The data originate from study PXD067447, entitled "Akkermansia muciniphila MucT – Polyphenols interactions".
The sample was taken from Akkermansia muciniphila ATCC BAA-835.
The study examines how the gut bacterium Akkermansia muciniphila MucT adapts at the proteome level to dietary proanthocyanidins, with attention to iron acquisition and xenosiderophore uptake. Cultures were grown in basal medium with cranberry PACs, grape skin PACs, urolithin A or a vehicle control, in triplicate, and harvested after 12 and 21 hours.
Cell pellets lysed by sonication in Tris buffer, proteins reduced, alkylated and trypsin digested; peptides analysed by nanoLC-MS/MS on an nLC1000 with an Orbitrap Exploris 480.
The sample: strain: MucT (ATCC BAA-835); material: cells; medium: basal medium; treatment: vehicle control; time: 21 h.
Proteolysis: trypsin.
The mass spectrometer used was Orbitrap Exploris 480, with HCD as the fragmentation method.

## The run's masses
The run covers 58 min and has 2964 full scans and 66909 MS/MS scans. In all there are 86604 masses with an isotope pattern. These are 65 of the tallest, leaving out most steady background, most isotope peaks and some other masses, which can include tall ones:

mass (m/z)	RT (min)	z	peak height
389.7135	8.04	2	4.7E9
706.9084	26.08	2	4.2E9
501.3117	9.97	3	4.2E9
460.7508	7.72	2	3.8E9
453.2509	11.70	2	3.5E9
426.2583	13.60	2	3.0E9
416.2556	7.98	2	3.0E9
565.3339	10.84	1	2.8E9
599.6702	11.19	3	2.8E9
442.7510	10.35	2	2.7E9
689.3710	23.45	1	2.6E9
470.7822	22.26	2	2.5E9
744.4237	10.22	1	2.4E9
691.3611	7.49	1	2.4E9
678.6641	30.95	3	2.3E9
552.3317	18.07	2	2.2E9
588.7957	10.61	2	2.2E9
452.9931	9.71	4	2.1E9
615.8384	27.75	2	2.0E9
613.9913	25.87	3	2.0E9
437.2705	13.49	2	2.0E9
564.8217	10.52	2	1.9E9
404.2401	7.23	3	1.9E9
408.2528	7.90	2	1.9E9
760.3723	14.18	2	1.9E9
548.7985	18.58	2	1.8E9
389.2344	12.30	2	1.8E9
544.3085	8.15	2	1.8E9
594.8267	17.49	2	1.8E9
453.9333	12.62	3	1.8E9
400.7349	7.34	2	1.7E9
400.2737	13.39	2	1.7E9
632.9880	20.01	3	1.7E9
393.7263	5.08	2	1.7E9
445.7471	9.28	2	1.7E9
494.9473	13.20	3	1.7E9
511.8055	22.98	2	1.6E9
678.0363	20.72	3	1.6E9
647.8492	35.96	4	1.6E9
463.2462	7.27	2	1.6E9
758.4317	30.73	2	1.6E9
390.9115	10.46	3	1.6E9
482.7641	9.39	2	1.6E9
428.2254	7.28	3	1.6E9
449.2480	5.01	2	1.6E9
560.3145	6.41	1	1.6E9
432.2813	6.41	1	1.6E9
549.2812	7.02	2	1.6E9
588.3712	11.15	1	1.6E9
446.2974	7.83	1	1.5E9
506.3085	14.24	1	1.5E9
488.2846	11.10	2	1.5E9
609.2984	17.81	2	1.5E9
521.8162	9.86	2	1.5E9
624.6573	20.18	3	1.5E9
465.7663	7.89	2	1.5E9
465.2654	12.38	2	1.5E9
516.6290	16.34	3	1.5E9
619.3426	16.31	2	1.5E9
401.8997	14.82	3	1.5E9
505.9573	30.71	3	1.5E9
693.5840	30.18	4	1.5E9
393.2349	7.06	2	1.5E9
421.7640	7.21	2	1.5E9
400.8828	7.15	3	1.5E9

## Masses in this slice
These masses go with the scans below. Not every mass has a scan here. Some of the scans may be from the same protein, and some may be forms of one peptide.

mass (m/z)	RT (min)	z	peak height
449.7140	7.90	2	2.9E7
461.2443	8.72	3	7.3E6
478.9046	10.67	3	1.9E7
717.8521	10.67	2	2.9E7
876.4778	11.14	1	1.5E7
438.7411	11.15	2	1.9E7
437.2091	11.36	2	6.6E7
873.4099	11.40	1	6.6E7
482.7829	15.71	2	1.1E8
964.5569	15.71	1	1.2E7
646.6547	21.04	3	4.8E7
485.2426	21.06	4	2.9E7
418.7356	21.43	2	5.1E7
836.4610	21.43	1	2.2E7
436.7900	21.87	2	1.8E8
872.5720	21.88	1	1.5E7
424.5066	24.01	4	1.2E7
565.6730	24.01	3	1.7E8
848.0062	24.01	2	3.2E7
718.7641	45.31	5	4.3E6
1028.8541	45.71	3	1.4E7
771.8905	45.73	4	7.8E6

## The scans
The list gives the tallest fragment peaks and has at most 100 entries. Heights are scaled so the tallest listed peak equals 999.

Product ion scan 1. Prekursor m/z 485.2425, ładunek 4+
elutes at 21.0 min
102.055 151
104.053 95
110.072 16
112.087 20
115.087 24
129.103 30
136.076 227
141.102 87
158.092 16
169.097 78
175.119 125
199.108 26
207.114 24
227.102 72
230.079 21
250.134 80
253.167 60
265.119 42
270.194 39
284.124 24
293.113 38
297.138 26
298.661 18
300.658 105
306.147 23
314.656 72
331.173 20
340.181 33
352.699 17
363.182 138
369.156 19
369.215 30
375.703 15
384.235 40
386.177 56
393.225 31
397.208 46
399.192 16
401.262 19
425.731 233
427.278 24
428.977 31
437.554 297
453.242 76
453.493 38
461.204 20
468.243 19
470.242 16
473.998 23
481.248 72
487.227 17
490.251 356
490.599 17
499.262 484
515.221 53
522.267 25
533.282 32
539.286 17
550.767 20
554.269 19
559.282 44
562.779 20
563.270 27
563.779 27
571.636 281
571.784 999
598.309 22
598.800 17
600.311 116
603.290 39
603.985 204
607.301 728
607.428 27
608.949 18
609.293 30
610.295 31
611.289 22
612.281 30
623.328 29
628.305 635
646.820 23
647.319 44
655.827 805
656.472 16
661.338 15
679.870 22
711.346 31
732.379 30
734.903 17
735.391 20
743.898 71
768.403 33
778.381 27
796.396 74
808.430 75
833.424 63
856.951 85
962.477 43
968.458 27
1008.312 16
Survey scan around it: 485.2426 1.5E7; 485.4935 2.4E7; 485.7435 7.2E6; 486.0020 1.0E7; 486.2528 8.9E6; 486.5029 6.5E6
Proposed peptide: IRNDEPAYETAREFAR [99%]
Protein: AMP nucleosidase (CXT95_04270, A0AAX0WN74)
Fragment ions: 102.06 [imm(E)]; 112.09 [imm(R-17)]; 136.08 [imm(Y)]; 141.10 [internal PA-28]; 158.09 [y_1-17]; 169.10 [internal PA]; 175.12 [y_1]; 199.11 [internal EP-28]; 227.10 [internal EP]; 230.08 [internal ND]; 250.13 [b_4^2]; 253.17 [b_2-17]; 265.12 [internal YE-28]; 270.19 [b_2]; 293.11 [internal YE]; 314.66 [b_5^2]; 331.17 [y_5-17^2]; 363.18 [b_6^2]; 384.24 [b_3]; 386.18 [internal RND]; 393.23 [y_3]; 425.73 [y_7^2]; 437.55 [y_11^3]; 461.20 [internal EPAY]; 481.25 [b_4-18]; 490.25 [y_8^2]; 499.26 [b_4]; 515.22 [internal RNDE]; 522.27 [y_4]; 562.78 [y_9-18^2]; 563.27 [y_9-17^2]; 571.78 [y_9^2]; 600.31 [a_5]; 607.30 [y_10^2]; 610.30 [b_5-18]; 628.31 [b_5]; 646.82 [y_11-18^2]; 647.32 [y_11-17^2]; 655.83 [y_11^2]; 661.34 [y_5-17]; 711.35 [y_12-18^2]; 732.38 [y_6-17]; 768.40 [a_7]; 778.38 [b_7-18]; 796.40 [b_7]; 833.42 [y_7-17]; 962.48 [y_8-17]

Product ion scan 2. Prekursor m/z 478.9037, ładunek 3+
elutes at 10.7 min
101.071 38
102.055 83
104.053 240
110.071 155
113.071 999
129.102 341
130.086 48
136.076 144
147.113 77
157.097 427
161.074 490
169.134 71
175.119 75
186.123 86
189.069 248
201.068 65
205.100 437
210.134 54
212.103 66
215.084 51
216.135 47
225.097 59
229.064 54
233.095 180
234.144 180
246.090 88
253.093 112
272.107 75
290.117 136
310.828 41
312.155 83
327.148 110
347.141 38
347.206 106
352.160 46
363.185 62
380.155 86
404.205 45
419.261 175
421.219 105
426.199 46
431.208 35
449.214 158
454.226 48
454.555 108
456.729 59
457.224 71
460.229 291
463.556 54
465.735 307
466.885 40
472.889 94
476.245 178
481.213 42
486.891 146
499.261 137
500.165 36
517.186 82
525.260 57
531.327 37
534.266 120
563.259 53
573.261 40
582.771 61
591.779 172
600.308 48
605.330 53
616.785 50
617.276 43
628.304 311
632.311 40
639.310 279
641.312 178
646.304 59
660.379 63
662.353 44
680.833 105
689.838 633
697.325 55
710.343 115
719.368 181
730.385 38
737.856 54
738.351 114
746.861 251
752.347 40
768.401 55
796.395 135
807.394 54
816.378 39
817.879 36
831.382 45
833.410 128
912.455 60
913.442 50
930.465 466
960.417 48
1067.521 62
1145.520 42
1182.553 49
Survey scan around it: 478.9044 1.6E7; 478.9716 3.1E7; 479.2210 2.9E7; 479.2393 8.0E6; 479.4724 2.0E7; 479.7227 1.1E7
Against scan 1, this peptide measures about 503.25 Da lighter. Shared peaks include scan 1's b_4, b_5, b_6^2, b_7 and y_1. Shifted by that mass, divided by the ion's charge: that scan's y_11^2 to 404.21 (y_7^2 here).
Proposed peptide: IRNDEPAYETAR [90%]
Protein: AMP nucleosidase (CXT95_04270, A0AAX0WN74)
Fragment ions: 102.06 [imm(E)]; 136.08 [imm(Y)]; 175.12 [y_1]; 347.21 [y_3]; 363.19 [b_6^2]; 404.21 [y_7^2]; 476.25 [y_4]; 499.26 [b_4]; 600.31 [a_5]; 628.30 [b_5]; 639.31 [y_5]; 710.34 [y_6]; 768.40 [a_7]; 796.40 [b_7]; 807.39 [y_7]
Likely also present: GMTMNPVDHPNGGGEGKSK (4+), giving 147.11 [y_1]; 189.07 [b_2]; 234.14 [y_2]; 290.12 [b_3]; 419.26 [y_4]; 719.37 [y_8]; 833.41 [y_9]; 930.47 [y_10]; 1067.52 [y_11]; 1182.55 [y_12]

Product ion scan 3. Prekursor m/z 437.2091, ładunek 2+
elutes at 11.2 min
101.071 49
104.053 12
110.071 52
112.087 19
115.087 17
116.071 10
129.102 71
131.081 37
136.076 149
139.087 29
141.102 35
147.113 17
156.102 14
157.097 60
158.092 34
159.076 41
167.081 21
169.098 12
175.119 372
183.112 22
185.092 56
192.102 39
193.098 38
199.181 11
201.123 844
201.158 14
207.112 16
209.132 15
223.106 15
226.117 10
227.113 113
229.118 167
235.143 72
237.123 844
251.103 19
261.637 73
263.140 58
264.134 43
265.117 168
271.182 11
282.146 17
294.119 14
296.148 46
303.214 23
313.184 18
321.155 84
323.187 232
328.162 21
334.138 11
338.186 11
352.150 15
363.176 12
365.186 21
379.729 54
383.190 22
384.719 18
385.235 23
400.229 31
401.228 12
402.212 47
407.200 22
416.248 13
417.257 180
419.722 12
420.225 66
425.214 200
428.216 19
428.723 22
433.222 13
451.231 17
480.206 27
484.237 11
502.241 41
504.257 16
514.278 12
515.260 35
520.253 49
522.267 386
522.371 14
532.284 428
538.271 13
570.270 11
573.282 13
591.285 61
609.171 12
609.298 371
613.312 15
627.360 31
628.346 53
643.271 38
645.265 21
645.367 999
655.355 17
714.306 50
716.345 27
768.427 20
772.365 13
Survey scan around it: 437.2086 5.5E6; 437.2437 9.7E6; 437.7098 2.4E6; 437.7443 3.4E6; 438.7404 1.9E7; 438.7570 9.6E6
Proposed peptide: TYSPPTHA [99%]
Protein: AMP nucleosidase (CXT95_04270, A0AAX0WN74)
Fragment ions: 110.07 [imm(H)]; 136.08 [imm(Y)]; 227.11 [y_2]; 237.12 [a_2]; 261.64 [y_5^2]; 264.13 [internal SPP-18]; 265.12 [b_2]; 282.15 [internal SPP]; 296.15 [y_6-18^2]; 328.16 [y_3]; 334.14 [b_3-18]; 352.15 [b_3]; 383.19 [internal SPPT]; 407.20 [y_4-18]; 425.21 [y_4]; 433.22 [internal PPTH]; 504.26 [y_5-18]; 522.27 [y_5]; 591.29 [y_6-18]; 609.30 [y_6]; 772.37 [y_7]

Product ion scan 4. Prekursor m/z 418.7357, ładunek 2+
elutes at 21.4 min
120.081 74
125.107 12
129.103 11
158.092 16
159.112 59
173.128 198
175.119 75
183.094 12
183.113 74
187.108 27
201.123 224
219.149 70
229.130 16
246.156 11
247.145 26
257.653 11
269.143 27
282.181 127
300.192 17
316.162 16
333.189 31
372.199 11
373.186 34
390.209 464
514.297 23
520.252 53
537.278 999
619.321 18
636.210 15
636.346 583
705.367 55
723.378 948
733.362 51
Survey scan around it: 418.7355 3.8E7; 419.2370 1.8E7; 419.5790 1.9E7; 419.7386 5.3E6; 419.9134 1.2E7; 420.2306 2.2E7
Proposed peptide: ISVFGSAR [99%]
Protein: AMP nucleosidase (CXT95_04270, A0AAX0WN74)
Fragment ions: 120.08 [imm(F)]; 158.09 [y_1-17]; 159.11 [internal SV-28]; 173.13 [a_2]; 175.12 [y_1]; 183.11 [b_2-18]; 187.11 [internal SV]; 201.12 [b_2]; 219.15 [internal VF-28]; 229.13 [y_2-17]; 246.16 [y_2]; 247.15 [internal VF]; 269.14 [y_5^2]; 282.18 [b_3-18]; 300.19 [b_3]; 316.16 [y_3-17]; 333.19 [y_3]; 372.20 [y_4-18]; 373.19 [y_4-17]; 390.21 [y_4]; 520.25 [y_5-17]; 537.28 [y_5]; 619.32 [y_6-17]; 636.35 [y_6]; 705.37 [y_7-18]; 723.38 [y_7]

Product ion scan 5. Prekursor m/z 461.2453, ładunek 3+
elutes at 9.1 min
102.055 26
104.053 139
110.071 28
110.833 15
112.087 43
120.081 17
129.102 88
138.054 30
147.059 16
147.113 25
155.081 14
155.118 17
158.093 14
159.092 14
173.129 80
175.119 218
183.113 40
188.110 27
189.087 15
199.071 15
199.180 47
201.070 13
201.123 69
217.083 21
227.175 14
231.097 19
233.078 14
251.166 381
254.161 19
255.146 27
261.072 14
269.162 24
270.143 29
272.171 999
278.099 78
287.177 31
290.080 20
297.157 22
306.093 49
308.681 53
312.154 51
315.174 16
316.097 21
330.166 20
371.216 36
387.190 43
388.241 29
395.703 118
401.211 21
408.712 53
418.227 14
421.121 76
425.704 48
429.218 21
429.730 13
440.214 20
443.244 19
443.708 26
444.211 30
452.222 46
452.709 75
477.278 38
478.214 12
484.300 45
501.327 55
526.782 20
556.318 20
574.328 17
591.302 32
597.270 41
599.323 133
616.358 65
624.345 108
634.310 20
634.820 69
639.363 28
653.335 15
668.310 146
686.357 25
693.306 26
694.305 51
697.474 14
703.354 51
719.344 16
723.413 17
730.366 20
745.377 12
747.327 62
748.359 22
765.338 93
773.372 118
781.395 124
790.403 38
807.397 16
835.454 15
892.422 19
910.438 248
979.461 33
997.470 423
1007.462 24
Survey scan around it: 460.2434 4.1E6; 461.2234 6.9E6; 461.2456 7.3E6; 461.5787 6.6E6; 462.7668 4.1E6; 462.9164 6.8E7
Proposed peptide: LSEIASTRHDPR [99%]
Protein: AMP nucleosidase (CXT95_04270, A0AAX0WN74)
Fragment ions: 102.06 [imm(E)]; 110.07 [imm(H)]; 112.09 [imm(R-17)]; 158.09 [y_1-17]; 173.13 [a_2]; 175.12 [y_1]; 183.11 [b_2-18]; 201.12 [b_2]; 254.16 [y_2-18]; 255.15 [y_2-17]; 272.17 [y_2]; 312.15 [b_3-18]; 330.17 [b_3]; 526.78 [y_9^2]; 591.30 [y_10^2]; 634.82 [y_11^2]

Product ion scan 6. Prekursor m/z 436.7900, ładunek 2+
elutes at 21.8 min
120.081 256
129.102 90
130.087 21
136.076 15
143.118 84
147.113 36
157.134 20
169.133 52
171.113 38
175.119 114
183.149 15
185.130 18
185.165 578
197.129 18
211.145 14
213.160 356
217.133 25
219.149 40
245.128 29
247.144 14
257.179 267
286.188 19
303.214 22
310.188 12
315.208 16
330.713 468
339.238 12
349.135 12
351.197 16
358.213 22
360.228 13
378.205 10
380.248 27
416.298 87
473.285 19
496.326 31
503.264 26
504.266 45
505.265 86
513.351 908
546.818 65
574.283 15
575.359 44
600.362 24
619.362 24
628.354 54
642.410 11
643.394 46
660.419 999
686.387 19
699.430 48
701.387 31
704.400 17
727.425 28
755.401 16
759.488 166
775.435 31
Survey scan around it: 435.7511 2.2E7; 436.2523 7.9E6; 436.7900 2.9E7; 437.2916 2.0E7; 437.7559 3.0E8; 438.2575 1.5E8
Proposed peptide: LVFPIKR [99%]
Protein: AMP nucleosidase (CXT95_04270, A0AAX0WN74)
Fragment ions: 120.08 [imm(F)]; 175.12 [y_1]; 183.15 [internal PI-28]; 185.17 [a_2]; 211.15 [internal PI]; 213.16 [b_2]; 217.13 [internal FP-28]; 219.15 [internal VF-28]; 245.13 [internal FP]; 247.14 [internal VF]; 257.18 [y_4^2]; 286.19 [y_2-17]; 303.21 [y_2]; 330.71 [y_5^2]; 339.24 [internal PIK]; 358.21 [internal FPI]; 360.23 [b_3]; 380.25 [y_6^2]; 416.30 [y_3]; 496.33 [y_4-17]; 513.35 [y_4]; 643.39 [y_5-17]; 660.42 [y_5]; 759.49 [y_6]

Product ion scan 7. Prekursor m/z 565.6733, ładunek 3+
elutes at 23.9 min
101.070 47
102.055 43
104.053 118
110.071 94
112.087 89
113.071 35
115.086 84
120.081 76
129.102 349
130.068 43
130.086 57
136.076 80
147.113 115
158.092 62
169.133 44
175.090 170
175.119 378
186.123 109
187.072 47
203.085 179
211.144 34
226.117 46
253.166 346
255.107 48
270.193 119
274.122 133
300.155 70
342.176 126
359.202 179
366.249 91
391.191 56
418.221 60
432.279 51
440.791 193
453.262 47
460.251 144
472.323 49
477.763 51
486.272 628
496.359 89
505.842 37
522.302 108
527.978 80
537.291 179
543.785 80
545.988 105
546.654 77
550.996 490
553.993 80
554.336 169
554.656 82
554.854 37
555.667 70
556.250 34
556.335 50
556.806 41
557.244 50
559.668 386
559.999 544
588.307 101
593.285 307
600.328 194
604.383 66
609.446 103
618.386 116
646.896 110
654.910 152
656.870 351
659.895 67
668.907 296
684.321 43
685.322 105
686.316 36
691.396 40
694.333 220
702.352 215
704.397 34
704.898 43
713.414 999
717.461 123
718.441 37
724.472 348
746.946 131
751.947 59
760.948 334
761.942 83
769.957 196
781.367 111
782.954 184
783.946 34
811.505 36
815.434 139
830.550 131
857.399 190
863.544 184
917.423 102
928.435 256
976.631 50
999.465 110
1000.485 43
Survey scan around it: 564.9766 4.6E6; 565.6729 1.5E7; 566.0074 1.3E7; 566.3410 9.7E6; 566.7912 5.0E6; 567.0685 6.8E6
Proposed peptide: LRLLIDRINQTPSR [99%]
Protein: AMP nucleosidase (CXT95_04270, A0AAX0WN74)
Fragment ions: 101.07 [imm(Q)]; 112.09 [imm(R-17)]; 158.09 [y_1-17]; 175.12 [y_1]; 253.17 [b_2-17]; 270.19 [b_2]; 342.18 [y_3-17]; 359.20 [y_3]; 366.25 [b_3-17]; 432.28 [b_7-17^2]; 440.79 [b_7^2]; 460.25 [y_4]; 477.76 [y_8-17^2]; 486.27 [y_8^2]; 496.36 [b_4]; 527.98 [y_13^3]; 543.79 [y_9^2]; 559.67 [precursor-18^3]; 560.00 [precursor-17^3]; 588.31 [y_5]; 600.33 [y_10^2]; 609.45 [b_5]; 618.39 [b_10^2]; 656.87 [y_11^2]; 659.90 [b_11-18^2]; 668.91 [b_11^2]; 685.32 [y_6-17]; 702.35 [y_6]; 704.90 [y_12-17^2]; 713.41 [y_12^2]; 724.47 [b_6]; 751.95 [b_13-18^2]; 760.95 [b_13^2]; 782.95 [y_13-17^2]; 815.43 [y_7]; 863.54 [b_7-17]; 976.63 [b_8-17]

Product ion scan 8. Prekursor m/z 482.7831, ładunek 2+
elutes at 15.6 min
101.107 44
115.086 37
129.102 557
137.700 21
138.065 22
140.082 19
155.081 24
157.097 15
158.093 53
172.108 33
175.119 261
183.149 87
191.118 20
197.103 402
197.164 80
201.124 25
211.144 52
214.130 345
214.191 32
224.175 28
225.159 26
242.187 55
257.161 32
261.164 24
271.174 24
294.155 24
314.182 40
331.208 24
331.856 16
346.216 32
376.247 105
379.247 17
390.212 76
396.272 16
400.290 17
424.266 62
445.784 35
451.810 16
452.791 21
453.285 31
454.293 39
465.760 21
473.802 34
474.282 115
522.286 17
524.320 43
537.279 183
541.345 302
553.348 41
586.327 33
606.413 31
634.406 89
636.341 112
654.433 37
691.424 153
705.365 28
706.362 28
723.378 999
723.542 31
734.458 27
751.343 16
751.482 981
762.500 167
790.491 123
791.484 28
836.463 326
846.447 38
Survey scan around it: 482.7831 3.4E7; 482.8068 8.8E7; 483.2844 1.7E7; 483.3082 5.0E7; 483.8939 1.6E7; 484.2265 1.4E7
Against scan 4, this peptide measures about 128.09 Da heavier. The peaks in common include scan 4's y_1, y_4, y_5, y_6 and y_7.
Proposed peptide: KISVFGSAR [99%]
Protein: AMP nucleosidase (CXT95_04270, A0AAX0WN74)
Fragment ions: 101.11 [a_1]; 158.09 [y_1-17]; 175.12 [y_1]; 214.19 [a_2]; 224.18 [b_2-18]; 225.16 [b_2-17]; 242.19 [b_2]; 390.21 [y_4]; 537.28 [y_5]; 636.34 [y_6]; 705.37 [y_7-18]; 723.38 [y_7]; 836.46 [y_8]
Likely also present: GRPLPLGVR (2+), giving 214.13 [b_2]; 331.21 [y_3]; 424.27 [b_4]; 541.35 [y_5]; 634.41 [b_6]; 654.43 [y_6]; 691.42 [b_7]; 751.48 [y_7]; 790.49 [b_8]

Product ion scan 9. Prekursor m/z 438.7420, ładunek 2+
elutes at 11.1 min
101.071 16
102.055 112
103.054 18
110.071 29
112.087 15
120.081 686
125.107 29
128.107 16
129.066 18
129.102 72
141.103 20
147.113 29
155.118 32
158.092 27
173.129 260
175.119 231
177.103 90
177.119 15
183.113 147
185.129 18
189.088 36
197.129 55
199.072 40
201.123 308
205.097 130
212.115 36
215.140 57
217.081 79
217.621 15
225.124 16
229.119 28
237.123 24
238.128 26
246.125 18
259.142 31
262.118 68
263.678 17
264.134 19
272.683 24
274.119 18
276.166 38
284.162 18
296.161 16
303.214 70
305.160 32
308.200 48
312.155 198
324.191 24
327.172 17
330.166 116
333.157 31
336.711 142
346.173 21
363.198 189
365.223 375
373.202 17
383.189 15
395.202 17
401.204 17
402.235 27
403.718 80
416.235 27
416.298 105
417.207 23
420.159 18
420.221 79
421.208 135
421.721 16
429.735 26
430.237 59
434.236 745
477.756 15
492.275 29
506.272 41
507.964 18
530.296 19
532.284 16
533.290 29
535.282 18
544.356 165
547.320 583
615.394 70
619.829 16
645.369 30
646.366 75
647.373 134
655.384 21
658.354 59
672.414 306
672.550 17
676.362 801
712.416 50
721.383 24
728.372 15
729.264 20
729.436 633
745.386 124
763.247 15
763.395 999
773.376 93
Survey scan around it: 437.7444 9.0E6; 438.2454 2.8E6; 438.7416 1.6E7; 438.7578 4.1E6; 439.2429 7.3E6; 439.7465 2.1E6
Relative to scan 5, this peptide measures about 505.24 Da lighter. Recurring here: scan 5's b_2, b_3 and y_1.
Proposed peptide: LSEIASTR [99%]
Protein: AMP nucleosidase (CXT95_04270, A0AAX0WN74)
Fragment ions: 102.06 [imm(E)]; 112.09 [imm(R-17)]; 158.09 [y_1-17]; 173.13 [a_2]; 175.12 [y_1]; 183.11 [b_2-18]; 185.13 [internal IA]; 189.09 [internal ST]; 199.07 [internal SE-18]; 201.12 [b_2]; 217.08 [internal SE]; 217.62 [y_4^2]; 259.14 [y_2-17]; 276.17 [y_2]; 312.16 [b_3-18]; 330.17 [b_3]; 346.17 [y_3-17]; 363.20 [y_3]; 401.20 [internal SEIA]; 417.21 [y_4-17]; 429.74 [precursor-18^2]; 434.24 [y_4]; 530.30 [y_5-17]; 547.32 [y_5]; 658.35 [y_6-18]; 676.36 [y_6]; 745.39 [y_7-18]; 763.40 [y_7]

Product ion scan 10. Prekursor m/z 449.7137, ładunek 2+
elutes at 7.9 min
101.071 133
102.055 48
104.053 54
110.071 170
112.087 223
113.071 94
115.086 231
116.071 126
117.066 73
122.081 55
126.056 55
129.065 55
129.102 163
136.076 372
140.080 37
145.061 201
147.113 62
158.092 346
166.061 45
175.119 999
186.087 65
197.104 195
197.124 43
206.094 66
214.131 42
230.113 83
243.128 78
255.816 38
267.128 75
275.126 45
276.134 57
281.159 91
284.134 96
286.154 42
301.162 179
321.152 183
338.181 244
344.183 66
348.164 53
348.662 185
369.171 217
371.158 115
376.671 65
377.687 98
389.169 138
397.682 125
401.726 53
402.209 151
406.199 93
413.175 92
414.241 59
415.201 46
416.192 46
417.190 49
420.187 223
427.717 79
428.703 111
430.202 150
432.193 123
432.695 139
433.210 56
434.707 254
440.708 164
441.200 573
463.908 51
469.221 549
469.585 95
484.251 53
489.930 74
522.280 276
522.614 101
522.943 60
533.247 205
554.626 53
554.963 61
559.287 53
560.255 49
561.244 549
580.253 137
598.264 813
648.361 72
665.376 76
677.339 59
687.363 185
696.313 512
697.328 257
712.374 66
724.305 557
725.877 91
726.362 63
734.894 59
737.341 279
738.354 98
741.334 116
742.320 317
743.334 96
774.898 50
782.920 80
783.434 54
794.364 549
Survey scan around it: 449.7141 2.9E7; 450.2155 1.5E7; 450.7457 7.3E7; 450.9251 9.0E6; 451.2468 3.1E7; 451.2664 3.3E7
Proposed peptide: SGREMYR [99%]
Protein: AMP nucleosidase (CXT95_04270, A0AAX0WN74)
Fragment ions: 102.06 [imm(E)]; 104.05 [imm(M)]; 112.09 [imm(R-17)]; 117.07 [a_2]; 136.08 [imm(Y)]; 145.06 [b_2]; 158.09 [y_1-17]; 175.12 [y_1]; 214.13 [internal GR]; 284.13 [b_3-17]; 301.16 [b_3]; 321.15 [y_2-17]; 338.18 [y_2]; 369.17 [y_5-17^2]; 377.69 [y_5^2]; 397.68 [y_6-17^2]; 402.21 [a_4]; 406.20 [y_6^2]; 413.18 [b_4-17]; 417.19 [internal REM]; 430.20 [b_4]; 440.71 [precursor-18^2]; 441.20 [precursor-17^2]; 469.22 [y_3]; 533.25 [a_5]; 561.24 [b_5]; 580.25 [y_4-18]; 598.26 [y_4]; 696.31 [a_6]; 724.31 [b_6]; 737.34 [y_5-17]; 794.36 [y_6-17]

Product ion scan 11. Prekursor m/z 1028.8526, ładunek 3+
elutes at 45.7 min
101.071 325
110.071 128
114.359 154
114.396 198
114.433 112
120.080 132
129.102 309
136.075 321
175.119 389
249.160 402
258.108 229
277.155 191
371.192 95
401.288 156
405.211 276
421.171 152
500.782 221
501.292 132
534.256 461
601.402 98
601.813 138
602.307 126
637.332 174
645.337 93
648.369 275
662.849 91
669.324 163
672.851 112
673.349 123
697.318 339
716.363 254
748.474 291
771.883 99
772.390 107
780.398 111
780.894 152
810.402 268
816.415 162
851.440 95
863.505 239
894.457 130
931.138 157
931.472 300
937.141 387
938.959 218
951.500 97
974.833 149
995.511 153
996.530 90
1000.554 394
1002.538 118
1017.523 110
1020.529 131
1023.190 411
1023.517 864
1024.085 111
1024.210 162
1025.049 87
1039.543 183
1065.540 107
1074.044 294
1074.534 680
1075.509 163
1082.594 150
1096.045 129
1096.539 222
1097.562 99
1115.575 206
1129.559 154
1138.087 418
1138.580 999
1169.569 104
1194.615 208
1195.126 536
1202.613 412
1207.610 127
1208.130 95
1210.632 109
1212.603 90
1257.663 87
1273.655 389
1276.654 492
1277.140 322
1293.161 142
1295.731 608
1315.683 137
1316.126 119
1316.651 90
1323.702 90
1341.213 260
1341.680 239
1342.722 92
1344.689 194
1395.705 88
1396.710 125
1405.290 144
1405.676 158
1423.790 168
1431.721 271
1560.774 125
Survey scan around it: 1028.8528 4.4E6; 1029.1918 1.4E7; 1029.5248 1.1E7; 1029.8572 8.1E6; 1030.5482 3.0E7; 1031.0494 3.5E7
Proposed peptide: YLQEYIKTGINMAQSAASDHDFTVLIR [99%]
Protein: AMP nucleosidase (CXT95_04270, A0AAX0WN74)
Fragment ions: 101.07 [imm(Q)]; 110.07 [imm(H)]; 120.08 [imm(F)]; 136.08 [imm(Y)]; 175.12 [y_1]; 249.16 [a_2]; 258.11 [internal QE]; 277.16 [b_2]; 371.19 [internal LQE]; 401.29 [y_3]; 405.21 [b_3]; 421.17 [internal QEY]; 500.78 [y_8^2]; 534.26 [b_4]; 601.40 [y_5]; 601.81 [y_10^2]; 637.33 [y_11^2]; 669.32 [a_5]; 672.85 [y_12^2]; 673.35 [y_12^2+i]; 697.32 [b_5]; 716.36 [y_13^2]; 748.47 [y_6]; 771.88 [y_14-17^2]; 772.39 [y_14-17^2+i]; 780.40 [y_14^2]; 780.89 [y_14^2+i]; 810.40 [b_6]; 863.51 [y_7]; 1000.55 [y_8]; 1023.19 [precursor-17^3]; 1023.52 [y_19^2]; 1039.54 [b_8]; 1074.04 [y_20^2]; 1097.56 [y_9-18]; 1115.58 [y_9]; 1129.56 [y_21-17^2]; 1138.09 [y_21^2]; 1138.58 [y_21^2+i]; 1194.62 [y_22^2]; 1195.13 [y_22^2+i]; 1202.61 [y_10]; 1273.66 [y_11]; 1323.70 [b_11]; 1344.69 [y_12]; 1395.71 [y_25-18^2]; 1431.72 [y_13]

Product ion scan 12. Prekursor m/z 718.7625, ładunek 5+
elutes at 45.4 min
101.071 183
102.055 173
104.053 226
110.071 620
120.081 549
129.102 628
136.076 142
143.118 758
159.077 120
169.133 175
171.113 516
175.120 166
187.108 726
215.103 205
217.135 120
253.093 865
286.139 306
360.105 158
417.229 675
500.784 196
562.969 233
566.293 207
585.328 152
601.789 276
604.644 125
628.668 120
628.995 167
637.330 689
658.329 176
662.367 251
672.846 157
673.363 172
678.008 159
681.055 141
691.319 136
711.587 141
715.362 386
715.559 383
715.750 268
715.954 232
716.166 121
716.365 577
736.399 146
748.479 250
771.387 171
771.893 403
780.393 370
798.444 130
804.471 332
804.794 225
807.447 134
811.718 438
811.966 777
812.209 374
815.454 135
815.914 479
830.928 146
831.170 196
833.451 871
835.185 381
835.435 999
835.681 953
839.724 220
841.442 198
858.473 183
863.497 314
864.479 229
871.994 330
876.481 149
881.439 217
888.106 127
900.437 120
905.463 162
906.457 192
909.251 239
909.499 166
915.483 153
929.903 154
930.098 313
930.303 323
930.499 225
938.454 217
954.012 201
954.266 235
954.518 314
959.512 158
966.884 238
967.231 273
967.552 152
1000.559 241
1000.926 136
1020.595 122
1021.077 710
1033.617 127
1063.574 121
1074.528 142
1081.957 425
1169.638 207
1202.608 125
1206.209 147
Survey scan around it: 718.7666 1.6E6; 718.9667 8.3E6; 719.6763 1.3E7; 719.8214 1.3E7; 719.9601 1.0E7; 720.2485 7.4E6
Against scan 11, this peptide measures about 505.24 Da heavier. Shared peaks include scan 11's y_7, y_8, y_8^2, y_10, y_11^2, y_12^2, y_13^2 and y_14^2.
Proposed peptide: HDPRYLQEYIKTGINMAQSAASDHDFTVLIR [95%]
Protein: AMP nucleosidase (CXT95_04270, A0AAX0WN74)
Fragment ions: 101.07 [imm(Q)]; 102.06 [imm(E)]; 104.05 [imm(M)]; 110.07 [imm(H)]; 120.08 [imm(F)]; 136.08 [imm(Y)]; 175.12 [y_1]; 253.09 [b_2]; 500.78 [y_8^2]; 601.79 [b_9^2]; 637.33 [y_11^2]; 658.33 [b_10^2]; 672.85 [y_12^2]; 715.36 [precursor-17^5]; 715.56 [precursor-17^5+i]; 716.37 [y_13^2]; 748.48 [y_6]; 771.39 [y_14-18^2]; 771.89 [y_14-17^2]; 780.39 [y_14^2]; 815.91 [y_15^2]; 863.50 [y_7]; 881.44 [y_16^2]; 906.46 [b_15-17^2]; 938.45 [y_17^2]; 1000.56 [y_8]; 1202.61 [y_10]

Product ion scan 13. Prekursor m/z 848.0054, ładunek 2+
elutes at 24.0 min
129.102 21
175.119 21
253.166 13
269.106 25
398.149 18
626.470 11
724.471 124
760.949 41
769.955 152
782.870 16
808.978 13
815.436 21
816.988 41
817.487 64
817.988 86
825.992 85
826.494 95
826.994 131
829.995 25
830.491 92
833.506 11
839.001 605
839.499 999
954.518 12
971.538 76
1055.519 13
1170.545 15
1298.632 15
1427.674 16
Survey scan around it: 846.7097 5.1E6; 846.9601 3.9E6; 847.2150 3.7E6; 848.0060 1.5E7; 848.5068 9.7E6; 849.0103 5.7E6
The same neutral mass as scan 7, in a different charge state and at about the same time. Recurring here: that scan's b_6, b_13^2, y_1 and y_7.
Proposed peptide: LRLLIDRINQTPSR [60%]
Protein: AMP nucleosidase (CXT95_04270, A0AAX0WN74), if the peptide is right
Fragment ions: 175.12 [y_1]; 253.17 [b_2-17]; 724.47 [b_6]; 760.95 [b_13^2]; 815.44 [y_7]; 839.00 [precursor-18^2]; 839.50 [precursor-17^2]; 954.52 [y_8-17]; 971.54 [y_8]

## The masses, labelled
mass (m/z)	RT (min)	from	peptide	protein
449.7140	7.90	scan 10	SGREMYR	AMP nucleosidase (A0AAX0WN74)
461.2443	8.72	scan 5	LSEIASTRHDPR	AMP nucleosidase (A0AAX0WN74)
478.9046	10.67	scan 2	IRNDEPAYETAR	AMP nucleosidase (A0AAX0WN74)
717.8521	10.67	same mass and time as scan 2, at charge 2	IRNDEPAYETAR	AMP nucleosidase (A0AAX0WN74)
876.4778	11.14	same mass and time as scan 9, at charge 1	LSEIASTR	AMP nucleosidase (A0AAX0WN74)
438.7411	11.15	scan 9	LSEIASTR	AMP nucleosidase (A0AAX0WN74)
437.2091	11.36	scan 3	TYSPPTHA	AMP nucleosidase (A0AAX0WN74)
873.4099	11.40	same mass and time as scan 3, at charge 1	TYSPPTHA	AMP nucleosidase (A0AAX0WN74)
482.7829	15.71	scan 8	KISVFGSAR	AMP nucleosidase (A0AAX0WN74)
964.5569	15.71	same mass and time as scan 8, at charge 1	KISVFGSAR	AMP nucleosidase (A0AAX0WN74)
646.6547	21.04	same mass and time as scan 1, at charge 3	IRNDEPAYETAREFAR	AMP nucleosidase (A0AAX0WN74)
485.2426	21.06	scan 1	IRNDEPAYETAREFAR	AMP nucleosidase (A0AAX0WN74)
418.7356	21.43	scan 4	ISVFGSAR	AMP nucleosidase (A0AAX0WN74)
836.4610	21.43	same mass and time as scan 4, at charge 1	ISVFGSAR	AMP nucleosidase (A0AAX0WN74)
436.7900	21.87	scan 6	LVFPIKR	AMP nucleosidase (A0AAX0WN74)
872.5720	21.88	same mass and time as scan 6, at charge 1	LVFPIKR	AMP nucleosidase (A0AAX0WN74)
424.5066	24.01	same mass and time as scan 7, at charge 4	LRLLIDRINQTPSR	AMP nucleosidase (A0AAX0WN74)
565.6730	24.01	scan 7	LRLLIDRINQTPSR	AMP nucleosidase (A0AAX0WN74)
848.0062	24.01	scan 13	LRLLIDRINQTPSR (uncertain)	AMP nucleosidase (A0AAX0WN74), if the peptide is right
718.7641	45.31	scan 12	HDPRYLQEYIKTGINMAQSAASDHDFTVLIR	AMP nucleosidase (A0AAX0WN74)
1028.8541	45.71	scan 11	YLQEYIKTGINMAQSAASDHDFTVLIR	AMP nucleosidase (A0AAX0WN74)
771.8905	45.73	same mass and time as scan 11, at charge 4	YLQEYIKTGINMAQSAASDHDFTVLIR	AMP nucleosidase (A0AAX0WN74)

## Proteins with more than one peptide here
- Scans 1, 2, 3, 4, 5, 6, 7, 8, 9, 10, 11 and 12: 12 peptides of AMP nucleosidase (CXT95_04270, A0AAX0WN74). These scans cover residues 54-99, 112-136, 356-362 and 368-389 of its 389 residues. Scan 13 may belong here too.